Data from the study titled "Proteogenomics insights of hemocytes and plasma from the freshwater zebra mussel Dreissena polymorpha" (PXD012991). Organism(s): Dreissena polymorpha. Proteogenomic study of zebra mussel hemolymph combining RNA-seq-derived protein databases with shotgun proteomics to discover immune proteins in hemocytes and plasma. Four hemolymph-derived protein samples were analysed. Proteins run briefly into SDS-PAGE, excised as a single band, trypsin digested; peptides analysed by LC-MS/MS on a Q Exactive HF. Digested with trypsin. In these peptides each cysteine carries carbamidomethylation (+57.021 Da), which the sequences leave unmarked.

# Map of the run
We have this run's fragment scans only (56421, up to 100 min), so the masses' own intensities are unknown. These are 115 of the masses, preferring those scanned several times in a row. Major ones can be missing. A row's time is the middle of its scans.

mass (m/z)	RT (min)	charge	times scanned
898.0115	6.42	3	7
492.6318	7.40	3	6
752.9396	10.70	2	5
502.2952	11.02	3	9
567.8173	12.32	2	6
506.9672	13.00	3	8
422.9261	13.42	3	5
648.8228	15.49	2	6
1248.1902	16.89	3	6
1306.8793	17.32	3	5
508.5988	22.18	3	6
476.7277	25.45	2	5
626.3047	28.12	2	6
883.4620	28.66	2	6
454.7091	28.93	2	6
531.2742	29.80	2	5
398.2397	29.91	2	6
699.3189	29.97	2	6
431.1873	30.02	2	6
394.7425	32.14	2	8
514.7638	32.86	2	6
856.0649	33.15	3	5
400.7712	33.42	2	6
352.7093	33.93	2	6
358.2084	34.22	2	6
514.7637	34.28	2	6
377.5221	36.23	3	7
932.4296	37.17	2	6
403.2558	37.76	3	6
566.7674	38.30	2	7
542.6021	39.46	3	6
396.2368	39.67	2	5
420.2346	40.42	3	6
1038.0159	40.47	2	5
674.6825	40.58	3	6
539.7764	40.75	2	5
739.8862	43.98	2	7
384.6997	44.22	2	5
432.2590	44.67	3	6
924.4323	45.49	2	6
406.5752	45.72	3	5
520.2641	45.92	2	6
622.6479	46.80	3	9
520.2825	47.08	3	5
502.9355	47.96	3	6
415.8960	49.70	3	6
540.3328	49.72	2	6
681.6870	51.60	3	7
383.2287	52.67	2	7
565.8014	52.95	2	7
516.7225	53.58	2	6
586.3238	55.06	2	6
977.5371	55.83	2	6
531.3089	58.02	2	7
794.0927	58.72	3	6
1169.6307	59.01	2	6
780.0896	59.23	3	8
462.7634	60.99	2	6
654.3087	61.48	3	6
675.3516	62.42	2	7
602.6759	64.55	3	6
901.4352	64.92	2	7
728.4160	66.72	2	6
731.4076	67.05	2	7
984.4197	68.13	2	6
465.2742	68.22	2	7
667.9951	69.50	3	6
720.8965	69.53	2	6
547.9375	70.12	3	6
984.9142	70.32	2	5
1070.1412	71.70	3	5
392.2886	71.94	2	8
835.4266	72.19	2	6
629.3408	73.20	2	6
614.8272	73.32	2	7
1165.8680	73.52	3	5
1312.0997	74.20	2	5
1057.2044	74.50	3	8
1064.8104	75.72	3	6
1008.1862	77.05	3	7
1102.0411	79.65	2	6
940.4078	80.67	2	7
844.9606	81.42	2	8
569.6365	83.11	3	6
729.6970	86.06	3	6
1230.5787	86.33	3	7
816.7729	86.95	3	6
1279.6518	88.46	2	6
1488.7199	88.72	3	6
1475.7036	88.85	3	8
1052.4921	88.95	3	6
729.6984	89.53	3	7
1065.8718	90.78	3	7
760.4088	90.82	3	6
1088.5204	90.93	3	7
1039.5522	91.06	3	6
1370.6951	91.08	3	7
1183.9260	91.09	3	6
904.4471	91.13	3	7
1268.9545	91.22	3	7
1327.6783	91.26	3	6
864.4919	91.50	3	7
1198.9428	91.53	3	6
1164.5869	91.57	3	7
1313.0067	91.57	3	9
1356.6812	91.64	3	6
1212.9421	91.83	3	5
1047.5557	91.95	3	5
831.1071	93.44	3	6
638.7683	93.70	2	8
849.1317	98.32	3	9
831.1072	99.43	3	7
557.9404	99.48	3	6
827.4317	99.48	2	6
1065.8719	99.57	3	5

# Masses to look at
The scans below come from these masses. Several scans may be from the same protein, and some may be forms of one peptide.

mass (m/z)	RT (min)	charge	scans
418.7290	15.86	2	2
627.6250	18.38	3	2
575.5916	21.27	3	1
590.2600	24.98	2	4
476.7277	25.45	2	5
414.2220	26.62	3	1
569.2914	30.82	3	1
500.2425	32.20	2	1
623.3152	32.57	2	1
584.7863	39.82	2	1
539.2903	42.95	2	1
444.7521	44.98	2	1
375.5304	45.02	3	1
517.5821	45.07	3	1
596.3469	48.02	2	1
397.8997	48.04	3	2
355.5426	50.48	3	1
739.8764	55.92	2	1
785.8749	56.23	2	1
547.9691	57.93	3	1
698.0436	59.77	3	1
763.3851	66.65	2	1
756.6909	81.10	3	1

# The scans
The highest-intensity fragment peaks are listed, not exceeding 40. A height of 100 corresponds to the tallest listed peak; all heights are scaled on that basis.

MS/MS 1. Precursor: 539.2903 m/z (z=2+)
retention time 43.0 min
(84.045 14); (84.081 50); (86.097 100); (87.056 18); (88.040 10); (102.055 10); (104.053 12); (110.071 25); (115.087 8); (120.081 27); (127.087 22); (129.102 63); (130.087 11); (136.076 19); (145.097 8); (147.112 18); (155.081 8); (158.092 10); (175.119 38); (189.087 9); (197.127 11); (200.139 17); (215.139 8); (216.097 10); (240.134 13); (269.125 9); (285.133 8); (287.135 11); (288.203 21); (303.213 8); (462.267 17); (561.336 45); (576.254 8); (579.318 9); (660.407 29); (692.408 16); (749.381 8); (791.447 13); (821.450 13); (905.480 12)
Fragment assignments: 86.10 [Imm-L/I]; 87.06 [Imm-N]; 104.05 [Imm-M]; 145.10 [a2]; 155.08 [b2-H2O]; 158.09 [y1-NH3]; 175.12 [y1]; 216.10 [int(TN)]; 269.13 [b3-H2O]; 287.14 [b3]; 288.20 [y2]; 462.27 [y4]; 561.34 [y5]; 660.41 [y6]; 791.45 [y7]; 905.48 [y8]
Proposed sequence: ATNMVVSSLR
Reliability: 99%

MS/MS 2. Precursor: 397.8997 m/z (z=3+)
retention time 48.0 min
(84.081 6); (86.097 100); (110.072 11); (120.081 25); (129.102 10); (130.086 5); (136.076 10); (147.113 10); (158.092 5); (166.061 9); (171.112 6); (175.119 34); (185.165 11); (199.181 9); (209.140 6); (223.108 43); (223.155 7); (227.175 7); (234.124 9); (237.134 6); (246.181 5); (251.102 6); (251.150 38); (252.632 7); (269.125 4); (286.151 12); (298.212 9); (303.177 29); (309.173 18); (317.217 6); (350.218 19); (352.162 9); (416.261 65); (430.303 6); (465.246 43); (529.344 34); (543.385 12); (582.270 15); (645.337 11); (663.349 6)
Fragment assignments: 86.10 [Imm-L/I]; 110.07 [Imm-H]; 158.09 [y1-NH3]; 175.12 [y1]; 199.18 [int(LL-CO)]; 209.14 [int(HV-CO)]; 223.16 [a2]; 227.18 [int(LL)]; 237.13 [int(HV)]; 251.15 [b2]; 286.15 [y2-NH3]; 303.18 [y2]; 350.22 [b3]; 352.16 [int(HVD)]; 416.26 [y3]; 465.25 [b4]; 529.34 [y4]; 645.34 [b6-H2O]; 663.35 [b6]
Proposed sequence: LHVDPTLLQR
Reliability: 99%

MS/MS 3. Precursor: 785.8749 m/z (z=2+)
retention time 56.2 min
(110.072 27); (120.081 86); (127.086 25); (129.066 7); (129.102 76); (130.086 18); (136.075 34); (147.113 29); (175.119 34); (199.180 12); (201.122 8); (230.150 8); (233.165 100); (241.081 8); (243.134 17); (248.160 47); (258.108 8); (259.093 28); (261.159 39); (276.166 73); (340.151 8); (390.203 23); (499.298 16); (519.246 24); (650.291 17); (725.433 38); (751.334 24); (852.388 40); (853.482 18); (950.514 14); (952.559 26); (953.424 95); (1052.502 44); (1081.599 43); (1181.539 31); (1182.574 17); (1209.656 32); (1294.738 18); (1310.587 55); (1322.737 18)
Fragment assignments: 120.08 [Imm-F]; 175.12 [y1]; 201.12 [int(VT)]; 233.17 [a2]; 241.08 [int(EE-H2O)]; 243.13 [int(IE)]; 259.09 [int(EE)]; 261.16 [b2]; 276.17 [y2]; 390.20 [b3]; 519.25 [b4]; 650.29 [y5]; 751.33 [y6]; 852.39 [y7]; 953.42 [y8]; 1052.50 [b9]; 1181.54 [y10]; 1310.59 [y11]
Proposed sequence: FIEEVTTTMQDTR
Reliability: 99%

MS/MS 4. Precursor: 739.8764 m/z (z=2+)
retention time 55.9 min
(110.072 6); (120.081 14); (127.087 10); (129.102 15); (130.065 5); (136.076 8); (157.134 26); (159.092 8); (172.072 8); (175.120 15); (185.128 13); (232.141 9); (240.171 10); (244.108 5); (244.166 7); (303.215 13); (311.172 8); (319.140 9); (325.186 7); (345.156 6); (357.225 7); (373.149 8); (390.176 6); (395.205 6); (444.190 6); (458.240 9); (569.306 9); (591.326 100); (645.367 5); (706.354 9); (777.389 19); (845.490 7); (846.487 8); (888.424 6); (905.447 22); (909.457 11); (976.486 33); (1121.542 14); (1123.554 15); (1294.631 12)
Fragment assignments: 120.08 [Imm-F]; 136.08 [Imm-Y]; 157.13 [a2]; 172.07 [int(GN)]; 175.12 [y1]; 185.13 [b2]; 232.14 [y2]; 319.14 [int(GNF)]; 390.18 [int(GNFA)]; 395.21 [y3]; 591.33 [y5]; 706.35 [y6]; 777.39 [y7]; 888.42 [b9]; 905.45 [y8]; 976.49 [y9]; 1123.55 [y10]; 1294.63 [y12]
Proposed sequence: AIGNFAQADPVYGR
Reliability: 99%

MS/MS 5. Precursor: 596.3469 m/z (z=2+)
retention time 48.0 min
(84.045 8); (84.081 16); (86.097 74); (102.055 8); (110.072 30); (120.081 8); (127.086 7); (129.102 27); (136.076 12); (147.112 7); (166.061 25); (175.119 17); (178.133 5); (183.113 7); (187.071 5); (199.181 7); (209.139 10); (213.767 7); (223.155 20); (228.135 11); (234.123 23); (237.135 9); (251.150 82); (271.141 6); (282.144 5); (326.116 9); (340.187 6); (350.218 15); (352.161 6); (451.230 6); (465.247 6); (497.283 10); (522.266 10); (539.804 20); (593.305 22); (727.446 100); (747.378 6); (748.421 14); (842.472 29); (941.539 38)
The same neutral mass as scan 2, in a different charge state and at about the same time. The peaks in common include scan 2's b2, b3, b4 and y1.
Fragment assignments: 84.05 [Imm-Q-NH3]; 86.10 [Imm-L/I]; 110.07 [Imm-H]; 175.12 [y1]; 209.14 [int(HV-CO)]; 223.16 [a2]; 237.14 [int(HV)]; 251.15 [b2]; 350.22 [b3]; 352.16 [int(HVD)]; 465.25 [b4]; 539.80 [y9²⁺]; 727.45 [y6]; 842.47 [y7]; 941.54 [y8]
Proposed sequence: LHVDPTLLQR
Reliability: 99%

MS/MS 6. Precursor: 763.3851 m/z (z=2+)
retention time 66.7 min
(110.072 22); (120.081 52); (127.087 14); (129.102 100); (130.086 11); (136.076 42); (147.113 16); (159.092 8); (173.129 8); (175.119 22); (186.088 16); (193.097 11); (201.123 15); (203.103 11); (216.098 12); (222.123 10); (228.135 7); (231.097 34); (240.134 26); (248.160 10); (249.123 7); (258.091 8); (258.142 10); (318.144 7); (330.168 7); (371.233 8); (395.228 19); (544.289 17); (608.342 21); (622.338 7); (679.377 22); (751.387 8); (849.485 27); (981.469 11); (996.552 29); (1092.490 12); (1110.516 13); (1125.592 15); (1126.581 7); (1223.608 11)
Fragment assignments: 120.08 [Imm-F]; 129.10 [y1-H2O]; 130.09 [y1-NH3]; 147.11 [y1]; 186.09 [b2]; 248.16 [y2]; 395.23 [y3]; 608.34 [y6]; 679.38 [y7]; 849.49 [y9]; 996.55 [y10]; 1125.59 [y11]
Proposed sequence: ANNTEFGLAGGVFTK
Reliability: 99%

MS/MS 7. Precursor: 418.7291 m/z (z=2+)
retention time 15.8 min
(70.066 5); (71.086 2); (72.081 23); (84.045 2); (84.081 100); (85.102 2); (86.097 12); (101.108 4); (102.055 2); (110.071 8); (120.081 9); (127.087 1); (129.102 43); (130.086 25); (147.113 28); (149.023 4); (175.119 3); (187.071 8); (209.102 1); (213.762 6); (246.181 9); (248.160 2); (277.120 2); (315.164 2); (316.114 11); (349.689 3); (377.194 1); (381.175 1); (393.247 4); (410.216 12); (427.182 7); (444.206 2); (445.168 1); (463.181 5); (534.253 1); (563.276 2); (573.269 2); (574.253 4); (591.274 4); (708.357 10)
Fragment assignments: 72.08 [Imm-V]; 84.05 [Imm-E-H2O]; 84.08 [Imm-K-NH3]; 101.11 [a1]; 102.06 [Imm-E]; 120.08 [Imm-F]; 129.10 [y1-H2O]; 130.09 [y1-NH3]; 147.11 [y1]; 246.18 [y2]; 315.16 [b3]; 316.11 [int(GEE)]; 393.25 [y3]; 410.22 [precursor-NH3²⁺]; 427.18 [b4-NH3]; 444.21 [b4]; 463.18 [int(GEEF)]; 563.28 [a5]; 573.27 [b5-H2O]; 574.25 [b5-NH3]; 591.27 [b5]; 708.36 [y6]
Proposed sequence: KGEEFVK
Reliability: 80%

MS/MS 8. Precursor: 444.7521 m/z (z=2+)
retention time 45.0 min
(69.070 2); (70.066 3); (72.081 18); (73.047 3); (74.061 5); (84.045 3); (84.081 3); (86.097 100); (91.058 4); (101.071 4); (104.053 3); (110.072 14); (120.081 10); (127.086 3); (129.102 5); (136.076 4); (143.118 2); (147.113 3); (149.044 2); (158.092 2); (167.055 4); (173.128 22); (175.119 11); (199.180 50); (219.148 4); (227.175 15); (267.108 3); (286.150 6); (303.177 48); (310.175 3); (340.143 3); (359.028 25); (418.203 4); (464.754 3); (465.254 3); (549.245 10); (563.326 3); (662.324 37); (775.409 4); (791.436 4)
Fragment assignments: 84.05 [Imm-Q-NH3]; 86.10 [Imm-L/I]; 101.07 [Imm-Q]; 104.05 [Imm-M]; 158.09 [y1-NH3]; 175.12 [y1]; 199.18 [a2]; 227.18 [b2]; 286.15 [y2-NH3]; 303.18 [y2]; 418.20 [y3]; 549.25 [y4]; 662.32 [y5]; 775.41 [y6]
Proposed sequence: IILMDQR
Reliability: 99%

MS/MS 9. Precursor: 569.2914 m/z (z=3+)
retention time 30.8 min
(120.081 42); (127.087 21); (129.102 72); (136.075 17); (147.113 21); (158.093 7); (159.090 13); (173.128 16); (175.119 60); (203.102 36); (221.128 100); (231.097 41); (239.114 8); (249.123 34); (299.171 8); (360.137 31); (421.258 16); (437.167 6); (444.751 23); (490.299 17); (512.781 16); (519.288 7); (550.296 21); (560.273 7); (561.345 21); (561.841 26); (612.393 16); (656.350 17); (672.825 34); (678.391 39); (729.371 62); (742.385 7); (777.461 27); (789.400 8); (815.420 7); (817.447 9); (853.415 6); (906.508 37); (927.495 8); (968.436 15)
Fragment assignments: 120.08 [Imm-F]; 158.09 [y1-NH3]; 175.12 [y1]; 221.13 [a2]; 249.12 [b2]; 490.30 [y4]; 672.83 [y11²⁺]; 729.37 [y12²⁺]; 742.39 [y6]
Proposed sequence: TFISTEERHDTITR
Reliability: 90%

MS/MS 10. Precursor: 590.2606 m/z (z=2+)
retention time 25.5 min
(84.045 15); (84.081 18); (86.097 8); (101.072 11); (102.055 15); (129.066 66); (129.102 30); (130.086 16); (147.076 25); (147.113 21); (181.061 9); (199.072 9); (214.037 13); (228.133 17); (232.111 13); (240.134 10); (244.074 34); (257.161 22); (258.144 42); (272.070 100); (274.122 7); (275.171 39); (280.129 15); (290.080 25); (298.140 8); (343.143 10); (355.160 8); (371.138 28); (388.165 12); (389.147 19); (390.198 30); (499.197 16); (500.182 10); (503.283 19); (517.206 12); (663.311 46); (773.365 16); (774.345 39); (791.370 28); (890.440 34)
Fragment assignments: none made
Proposed sequence: no reliable match

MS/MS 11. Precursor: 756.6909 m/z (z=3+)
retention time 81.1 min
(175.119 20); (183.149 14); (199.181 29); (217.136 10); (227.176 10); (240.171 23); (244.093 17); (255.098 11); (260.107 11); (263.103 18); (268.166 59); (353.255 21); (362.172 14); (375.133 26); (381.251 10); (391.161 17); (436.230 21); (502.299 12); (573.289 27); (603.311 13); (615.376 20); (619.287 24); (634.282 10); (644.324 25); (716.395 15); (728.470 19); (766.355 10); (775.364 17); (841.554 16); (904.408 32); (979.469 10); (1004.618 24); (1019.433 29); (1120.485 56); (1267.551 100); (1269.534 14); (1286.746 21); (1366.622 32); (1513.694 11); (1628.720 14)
Fragment assignments: 175.12 [y1]; 199.18 [int(LL-CO)]; 227.18 [int(LL)]; 240.17 [a3]; 244.09 [int(QD)]; 260.11 [int(MQ)]; 263.10 [int(DF)]; 268.17 [b3]; 353.26 [a4]; 362.17 [int(DFV)]; 375.13 [int(MQD)]; 381.25 [b4]; 391.16 [int(QDF)]; 436.23 [y3]; 573.29 [y4]; 634.28 [y10²⁺]; 644.32 [y5]; 775.36 [y6]; 904.41 [y7]; 1019.43 [y8]; 1120.49 [y9]; 1267.55 [y10]; 1366.62 [y11]; 1513.69 [y12]; 1628.72 [y13]
Proposed sequence: GPLLMQDFVFTDEMAHFNR
Reliability: 99%

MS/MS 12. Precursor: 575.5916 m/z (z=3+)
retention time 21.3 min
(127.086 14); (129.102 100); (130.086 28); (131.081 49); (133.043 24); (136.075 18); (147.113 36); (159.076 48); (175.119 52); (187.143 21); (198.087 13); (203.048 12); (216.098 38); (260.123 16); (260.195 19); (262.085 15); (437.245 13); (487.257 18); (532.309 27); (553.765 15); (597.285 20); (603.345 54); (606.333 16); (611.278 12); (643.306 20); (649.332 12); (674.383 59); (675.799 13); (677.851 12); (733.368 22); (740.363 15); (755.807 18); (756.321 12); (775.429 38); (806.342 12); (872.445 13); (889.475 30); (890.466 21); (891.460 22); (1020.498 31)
Fragment assignments: 129.10 [y1-H2O]; 130.09 [y1-NH3]; 133.04 [Imm-C(cam)]; 147.11 [y1]; 187.14 [a2]; 553.77 [y9²⁺]; 611.28 [y10²⁺]; 675.80 [y11²⁺]; 755.81 [y12²⁺]; 806.34 [y13²⁺]
Proposed sequence: LTCEDENVRTECAK
Reliability: 90%

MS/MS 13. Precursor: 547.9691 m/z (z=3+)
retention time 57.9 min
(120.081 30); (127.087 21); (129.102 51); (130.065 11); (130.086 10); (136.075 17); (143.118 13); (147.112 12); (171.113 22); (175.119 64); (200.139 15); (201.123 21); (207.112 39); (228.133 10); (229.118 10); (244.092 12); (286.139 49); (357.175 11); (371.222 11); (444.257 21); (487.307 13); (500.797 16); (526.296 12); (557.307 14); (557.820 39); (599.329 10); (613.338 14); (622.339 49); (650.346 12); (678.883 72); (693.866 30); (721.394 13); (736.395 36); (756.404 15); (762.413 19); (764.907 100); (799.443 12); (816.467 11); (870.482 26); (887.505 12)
Fragment assignments: 143.12 [a2]; 171.11 [b2]; 175.12 [y1]; 200.14 [int(NI-CO)]; 201.12 [int(TV)]; 228.13 [int(NI)]; 229.12 [int(DL)]; 244.09 [int(EN)]; 286.14 [b3]; 357.18 [int(LEN)]; 444.26 [y8²⁺]; 487.31 [y4]; 500.80 [y9²⁺]; 557.82 [y10²⁺]; 599.33 [y5-NH3]; 613.34 [y11-H2O²⁺]; 622.34 [y11²⁺]; 678.88 [y12²⁺]; 736.40 [y13²⁺]; 764.91 [y14²⁺]; 799.44 [y7-NH3]; 816.47 [y7]; 870.48 [y8-NH3]; 887.51 [y8]
Proposed sequence: LGDLENIATVEVGRR
Reliability: 99%

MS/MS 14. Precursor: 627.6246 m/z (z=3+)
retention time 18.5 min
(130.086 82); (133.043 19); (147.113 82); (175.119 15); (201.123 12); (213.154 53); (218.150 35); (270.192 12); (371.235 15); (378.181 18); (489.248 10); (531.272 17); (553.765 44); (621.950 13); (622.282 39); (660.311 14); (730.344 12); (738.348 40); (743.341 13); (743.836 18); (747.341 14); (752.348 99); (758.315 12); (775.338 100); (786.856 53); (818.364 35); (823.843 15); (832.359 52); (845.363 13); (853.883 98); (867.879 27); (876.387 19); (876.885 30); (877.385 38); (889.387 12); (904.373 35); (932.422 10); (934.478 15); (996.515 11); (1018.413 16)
Fragment assignments: 130.09 [y1-NH3]; 133.04 [Imm-C(cam)]; 147.11 [y1]; 201.12 [y2-NH3]; 218.15 [y2]; 270.19 [b2]; 371.24 [b3]; 378.18 [y3]; 489.25 [y8²⁺]; 531.27 [b4]; 553.77 [y9²⁺]; 621.95 [precursor-NH3³⁺]; 660.31 [b5]; 743.34 [b12-H2O²⁺]; 743.84 [b12-NH3²⁺]; 747.34 [y6-NH3]; 752.35 [b12²⁺]; 758.32 [b6-NH3]; 775.34 [b6]; 823.84 [b13-NH3²⁺]; 832.36 [b13²⁺]; 853.88 [y14-H2O²⁺]; 867.88 [b14²⁺]; 876.39 [a7]; 904.37 [b7]; 1018.41 [b8]
Proposed sequence: RLTCEDENVRTECAK
Reliability: 99%

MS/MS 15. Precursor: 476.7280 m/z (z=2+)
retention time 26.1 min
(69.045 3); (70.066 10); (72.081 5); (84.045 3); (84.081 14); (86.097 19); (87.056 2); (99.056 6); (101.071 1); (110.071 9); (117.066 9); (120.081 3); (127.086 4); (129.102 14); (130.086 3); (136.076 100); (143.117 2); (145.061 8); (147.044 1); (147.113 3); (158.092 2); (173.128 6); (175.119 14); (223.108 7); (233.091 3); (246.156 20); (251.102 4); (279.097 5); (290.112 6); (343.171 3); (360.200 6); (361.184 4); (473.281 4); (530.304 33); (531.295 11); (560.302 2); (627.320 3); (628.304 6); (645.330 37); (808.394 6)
Fragment assignments: 84.08 [Imm-K-NH3]; 87.06 [Imm-N]; 120.08 [Imm-F]; 158.09 [y1-NH3]; 175.12 [y1]; 246.16 [y2]; 343.17 [y3-NH3]; 360.20 [y3]
Proposed sequence: KFDSDNAR
Reliability: 40%

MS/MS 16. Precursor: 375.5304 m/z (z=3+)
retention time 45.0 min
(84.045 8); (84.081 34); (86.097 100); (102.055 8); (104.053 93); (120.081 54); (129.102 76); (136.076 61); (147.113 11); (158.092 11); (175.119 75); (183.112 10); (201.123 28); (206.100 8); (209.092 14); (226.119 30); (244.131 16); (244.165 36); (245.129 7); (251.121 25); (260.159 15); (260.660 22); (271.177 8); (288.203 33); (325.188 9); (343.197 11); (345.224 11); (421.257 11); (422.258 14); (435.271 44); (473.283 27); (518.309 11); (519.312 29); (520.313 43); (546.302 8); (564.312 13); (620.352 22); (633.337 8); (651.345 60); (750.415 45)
Fragment assignments: 84.05 [Imm-E-H2O]; 84.08 [Imm-K-NH3]; 86.10 [Imm-L/I]; 102.06 [Imm-E]; 104.05 [Imm-M]; 120.08 [Imm-F]; 158.09 [y1-NH3]; 175.12 [y1]; 244.13 [int(DK)]; 271.18 [y2-NH3]; 288.20 [y2]; 343.20 [int(DKV)]; 435.27 [y3]; 546.30 [y4-H2O]; 564.31 [y4]; 633.34 [y5-H2O]; 651.35 [y5]; 750.42 [y6]
Proposed sequence: MDKVSEFLR
Reliability: 99%

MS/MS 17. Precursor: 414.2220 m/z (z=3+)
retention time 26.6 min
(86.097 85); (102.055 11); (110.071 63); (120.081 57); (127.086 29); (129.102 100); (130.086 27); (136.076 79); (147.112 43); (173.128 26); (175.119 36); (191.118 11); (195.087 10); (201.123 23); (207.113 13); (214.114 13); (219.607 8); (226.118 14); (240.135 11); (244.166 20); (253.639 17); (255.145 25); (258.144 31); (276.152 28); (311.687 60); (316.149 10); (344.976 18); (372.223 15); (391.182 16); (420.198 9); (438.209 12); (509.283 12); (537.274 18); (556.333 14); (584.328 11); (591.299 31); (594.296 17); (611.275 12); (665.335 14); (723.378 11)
Fragment assignments: 86.10 [Imm-L/I]; 102.06 [Imm-E]; 110.07 [Imm-H]; 129.10 [y1-H2O]; 130.09 [y1-NH3]; 147.11 [y1]; 195.09 [b2]; 219.61 [b4²⁺]; 258.14 [y2-H2O]; 276.15 [y2]; 316.15 [int(SLD)]; 391.18 [y3]; 420.20 [b4-H2O]; 438.21 [b4]; 509.28 [a5]; 537.27 [b5]; 591.30 [y5]
Proposed sequence: HGKDVLSLDEK
Reliability: 99%

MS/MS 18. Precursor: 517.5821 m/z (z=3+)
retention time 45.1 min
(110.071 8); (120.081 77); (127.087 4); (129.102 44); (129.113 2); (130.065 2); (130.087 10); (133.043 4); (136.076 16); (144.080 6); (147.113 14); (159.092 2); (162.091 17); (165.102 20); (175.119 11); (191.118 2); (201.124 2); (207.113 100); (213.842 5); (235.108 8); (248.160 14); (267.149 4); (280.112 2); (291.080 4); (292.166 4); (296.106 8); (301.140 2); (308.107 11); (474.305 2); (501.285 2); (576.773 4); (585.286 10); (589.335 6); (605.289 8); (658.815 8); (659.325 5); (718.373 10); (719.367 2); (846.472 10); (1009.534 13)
Fragment assignments: 120.08 [Imm-F]; 129.10 [y1-H2O]; 130.09 [y1-NH3]; 133.04 [Imm-C(cam)]; 136.08 [Imm-Y]; 147.11 [y1]; 207.11 [a2]; 235.11 [b2]; 248.16 [y2]; 280.11 [int(FC-CO)]; 292.17 [int(YK)]; 308.11 [int(FC)]; 576.77 [y9-NH3²⁺]; 585.29 [y9²⁺]; 589.34 [y5]; 658.82 [y10²⁺]; 718.37 [y6]; 846.47 [y7]; 1009.53 [y8]
Proposed sequence: SFFCYKENNLTK
Reliability: 99%

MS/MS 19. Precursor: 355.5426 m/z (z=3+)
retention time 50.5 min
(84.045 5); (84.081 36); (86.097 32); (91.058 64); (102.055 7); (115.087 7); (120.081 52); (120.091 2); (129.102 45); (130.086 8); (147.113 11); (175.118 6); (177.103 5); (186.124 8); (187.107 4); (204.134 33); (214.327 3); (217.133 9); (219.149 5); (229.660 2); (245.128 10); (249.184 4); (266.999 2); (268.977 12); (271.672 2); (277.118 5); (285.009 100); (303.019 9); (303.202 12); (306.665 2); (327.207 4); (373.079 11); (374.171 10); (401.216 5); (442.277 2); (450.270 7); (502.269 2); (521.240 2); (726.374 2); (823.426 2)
Fragment assignments: 84.05 [Imm-E-H2O]; 84.08 [Imm-K-NH3]; 86.10 [Imm-L/I]; 102.06 [Imm-E]; 120.08 [Imm-F]; 129.10 [y1-H2O]; 130.09 [y1-NH3]; 147.11 [y1]; 186.12 [y2-H2O]; 187.11 [y2-NH3]; 204.13 [y2]; 303.20 [y3]; 374.17 [int(PFE)]; 450.27 [y4]; 521.24 [int(PFEF)]; 726.37 [y6]; 823.43 [y7]
Proposed sequence: LKPFEFVGK
Reliability: 99%

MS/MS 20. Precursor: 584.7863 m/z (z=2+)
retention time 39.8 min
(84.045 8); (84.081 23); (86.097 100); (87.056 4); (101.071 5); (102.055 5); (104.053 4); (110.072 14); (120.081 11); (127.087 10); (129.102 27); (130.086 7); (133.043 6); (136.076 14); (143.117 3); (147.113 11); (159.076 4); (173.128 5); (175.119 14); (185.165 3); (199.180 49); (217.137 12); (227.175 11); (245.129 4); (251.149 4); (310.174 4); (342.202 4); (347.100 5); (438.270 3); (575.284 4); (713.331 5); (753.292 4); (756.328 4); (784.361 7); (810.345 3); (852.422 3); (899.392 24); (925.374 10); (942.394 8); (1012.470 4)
Fragment assignments: 84.08 [Imm-K-NH3]; 86.10 [Imm-L/I]; 129.10 [a1]; 130.09 [y1-NH3]; 133.04 [Imm-C(cam)]; 136.08 [Imm-Y]; 147.11 [y1]; 310.17 [y2]; 347.10 [int(DAC)]; 438.27 [y3]; 713.33 [y5]; 784.36 [y6]; 899.39 [y7]; 1012.47 [y8]
Proposed sequence: [+43.0058]-LLDACDKYK
Reliability: 60%
Runners-up: LLDACDK[+43.0058]YK 20%

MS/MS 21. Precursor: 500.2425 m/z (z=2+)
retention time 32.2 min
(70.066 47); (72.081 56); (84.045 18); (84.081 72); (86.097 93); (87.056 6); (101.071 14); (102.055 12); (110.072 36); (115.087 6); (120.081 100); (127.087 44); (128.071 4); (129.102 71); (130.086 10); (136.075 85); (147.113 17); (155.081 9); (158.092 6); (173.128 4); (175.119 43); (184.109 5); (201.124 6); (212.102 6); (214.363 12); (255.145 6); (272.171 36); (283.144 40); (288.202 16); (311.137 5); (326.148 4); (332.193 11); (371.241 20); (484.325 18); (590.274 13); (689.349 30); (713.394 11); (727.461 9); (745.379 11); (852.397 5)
Fragment assignments: 72.08 [Imm-V]; 84.05 [Imm-E-H2O]; 84.08 [Imm-K-NH3]; 87.06 [Imm-N]; 102.06 [Imm-E]; 120.08 [Imm-F]; 129.10 [y1-H2O]; 130.09 [y1-NH3]; 136.08 [Imm-Y]; 147.11 [y1]; 201.12 [y2-NH3]; 283.14 [a2]; 311.14 [b2]; 332.19 [y3]; 590.27 [y5]; 689.35 [y6]; 852.40 [y7]
Proposed sequence: FYVEENAK
Reliability: 99%

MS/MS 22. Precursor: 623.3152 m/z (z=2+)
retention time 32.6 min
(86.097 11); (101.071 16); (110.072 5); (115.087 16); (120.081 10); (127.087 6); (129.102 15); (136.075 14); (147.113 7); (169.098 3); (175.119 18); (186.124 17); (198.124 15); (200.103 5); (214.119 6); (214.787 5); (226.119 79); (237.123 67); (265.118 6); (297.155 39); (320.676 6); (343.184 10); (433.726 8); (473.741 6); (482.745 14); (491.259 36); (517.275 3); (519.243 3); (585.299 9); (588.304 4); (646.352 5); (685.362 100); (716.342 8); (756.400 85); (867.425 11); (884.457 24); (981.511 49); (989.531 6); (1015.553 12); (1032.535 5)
Fragment assignments: 101.07 [Imm-Q]; 136.08 [Imm-Y]; 169.10 [int(AP)]; 175.12 [y1]; 186.12 [int(NV-CO)]; 198.12 [int(PQ-CO)]; 200.10 [int(QA)]; 214.12 [int(NV)]; 226.12 [int(PQ)]; 237.12 [a2]; 265.12 [b2]; 297.16 [int(PQA)]; 343.18 [y6²⁺]; 433.73 [y8-H2O²⁺]; 482.75 [y9-NH3²⁺]; 491.26 [y9²⁺]; 517.28 [y4]; 588.30 [y5]; 685.36 [y6]; 756.40 [y7]; 867.43 [y8-NH3]; 884.46 [y8]; 981.51 [y9]
Proposed sequence: TYPQAPANVER
Reliability: 99%

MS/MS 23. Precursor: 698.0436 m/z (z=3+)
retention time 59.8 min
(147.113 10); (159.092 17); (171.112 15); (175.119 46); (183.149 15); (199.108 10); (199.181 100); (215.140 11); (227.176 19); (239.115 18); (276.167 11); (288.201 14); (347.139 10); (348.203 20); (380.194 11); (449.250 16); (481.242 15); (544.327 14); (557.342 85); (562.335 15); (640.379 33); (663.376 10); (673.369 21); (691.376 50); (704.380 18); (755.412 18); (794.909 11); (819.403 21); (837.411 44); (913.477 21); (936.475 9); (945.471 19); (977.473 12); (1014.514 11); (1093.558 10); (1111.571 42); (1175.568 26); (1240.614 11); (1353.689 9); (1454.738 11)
Fragment assignments: 175.12 [y1]; 199.18 [a2]; 227.18 [b2]; 288.20 [y2]; 348.20 [int(PLH)]; 449.25 [int(PLHT)]; 481.24 [int(HTLE)]; 557.34 [y5]; 562.34 [int(PLHTL)]; 640.38 [y6-CH4SO]; 691.38 [int(PLHTLE)]; 704.38 [y6]; 819.40 [y7]; 913.48 [y9-CH4SO]; 977.47 [y9]; 1111.57 [y11-CH4SO]; 1175.57 [y11]; 1240.61 [y12-CH4SO]
Proposed sequence: LIPLHTLEPTGTDM[+15.9949]PTALR
Reliability: 90%

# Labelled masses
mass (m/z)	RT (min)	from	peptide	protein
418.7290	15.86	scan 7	KGEEFVK (uncertain)	Malate dehydrogenase (A0A9D4S426), if the peptide is right
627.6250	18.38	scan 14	RLTCEDENVRTECAK	Proline iminopeptidase (A0A9D4HFD0)
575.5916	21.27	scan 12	LTCEDENVRTECAK	Proline iminopeptidase (A0A9D4HFD0)
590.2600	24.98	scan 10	unknown	-
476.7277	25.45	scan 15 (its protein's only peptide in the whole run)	KFDSDNAR (only a guess)	Uncharacterized protein (A0A9D4K9I2), if the peptide is right (rests on one peptide)
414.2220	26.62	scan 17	HGKDVLSLDEK	Choline/carnitine acyltransferase domain-containing protein (A0A9D4JQV2)
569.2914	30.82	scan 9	TFISTEERHDTITR	phosphoenolpyruvate carboxykinase (GTP) (A0A9D4E797)
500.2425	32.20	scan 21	FYVEENAK	phosphoenolpyruvate carboxykinase (GTP) (A0A9D4E797)
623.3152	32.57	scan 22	TYPQAPANVER	Coatomer WD associated region domain-containing protein (A0A9D4END0)
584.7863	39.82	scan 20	[+43.0058]-LLDACDKYK (uncertain)	Proline iminopeptidase (A0A9D4HFD0), if the peptide is right
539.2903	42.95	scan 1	ATNMVVSSLR	Choline/carnitine acyltransferase domain-containing protein (A0A9D4JQV2)
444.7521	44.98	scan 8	IILMDQR	Proline iminopeptidase (A0A9D4HFD0)
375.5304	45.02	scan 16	MDKVSEFLR	ENTH domain-containing protein (A0A9D4CLV6)
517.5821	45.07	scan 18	SFFCYKENNLTK	HSac2 domain-containing protein (A0A9D4H3U8)
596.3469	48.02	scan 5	LHVDPTLLQR	Proline iminopeptidase (A0A9D4HFD0)
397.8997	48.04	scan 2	LHVDPTLLQR	Proline iminopeptidase (A0A9D4HFD0)
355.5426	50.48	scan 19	LKPFEFVGK	Catalase (A0A9D4HWP6)
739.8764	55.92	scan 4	AIGNFAQADPVYGR	Catalase (A0A9D4HWP6)
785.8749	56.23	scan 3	FIEEVTTTMQDTR	C1q domain-containing protein (A0A9D4IUK5)
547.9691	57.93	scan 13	LGDLENIATVEVGRR	C1q domain-containing protein (A0A9D4IUK5)
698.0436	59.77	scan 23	LIPLHTLEPTGTDM[+15.9949]PTALR	Uncharacterized protein (A0A9D4M7J5)
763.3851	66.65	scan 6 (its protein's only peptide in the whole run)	ANNTEFGLAGGVFTK	Aldehyde dehydrogenase domain-containing protein (A0A9D4K7Q8) (rests on one peptide)
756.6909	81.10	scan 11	GPLLMQDFVFTDEMAHFNR	Catalase (A0A9D4HWP6)

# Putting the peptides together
- Scans 1 and 17: 2 peptides of Choline/carnitine acyltransferase domain-containing protein (DPMN_118172, A0A9D4JQV2). These scans cover residues 163-172 and 240-250 of its 683 residues.
- Scans 2, 5, 8, 12 and 14: 4 peptides of Proline iminopeptidase (DPMN_057837, A0A9D4HFD0). These scans cover residues 93-99, 211-225 and 237-246 of its 345 residues. Scan 20 may belong here too.
- Scans 3 and 13: 2 peptides of C1q domain-containing protein (DPMN_162616, A0A9D4IUK5). These scans cover residues 118-132 and 280-292 of its 473 residues.
- Scans 4, 11 and 19: 3 peptides of Catalase (DPMN_042143, A0A9D4HWP6). These scans cover residues 45-63, 94-102 and 476-489 of its 510 residues.
- Scans 9 and 21: 2 peptides of phosphoenolpyruvate carboxykinase (GTP) (DPMN_174515, A0A9D4E797). These scans cover residues 55-62 and 118-131 of its 654 residues.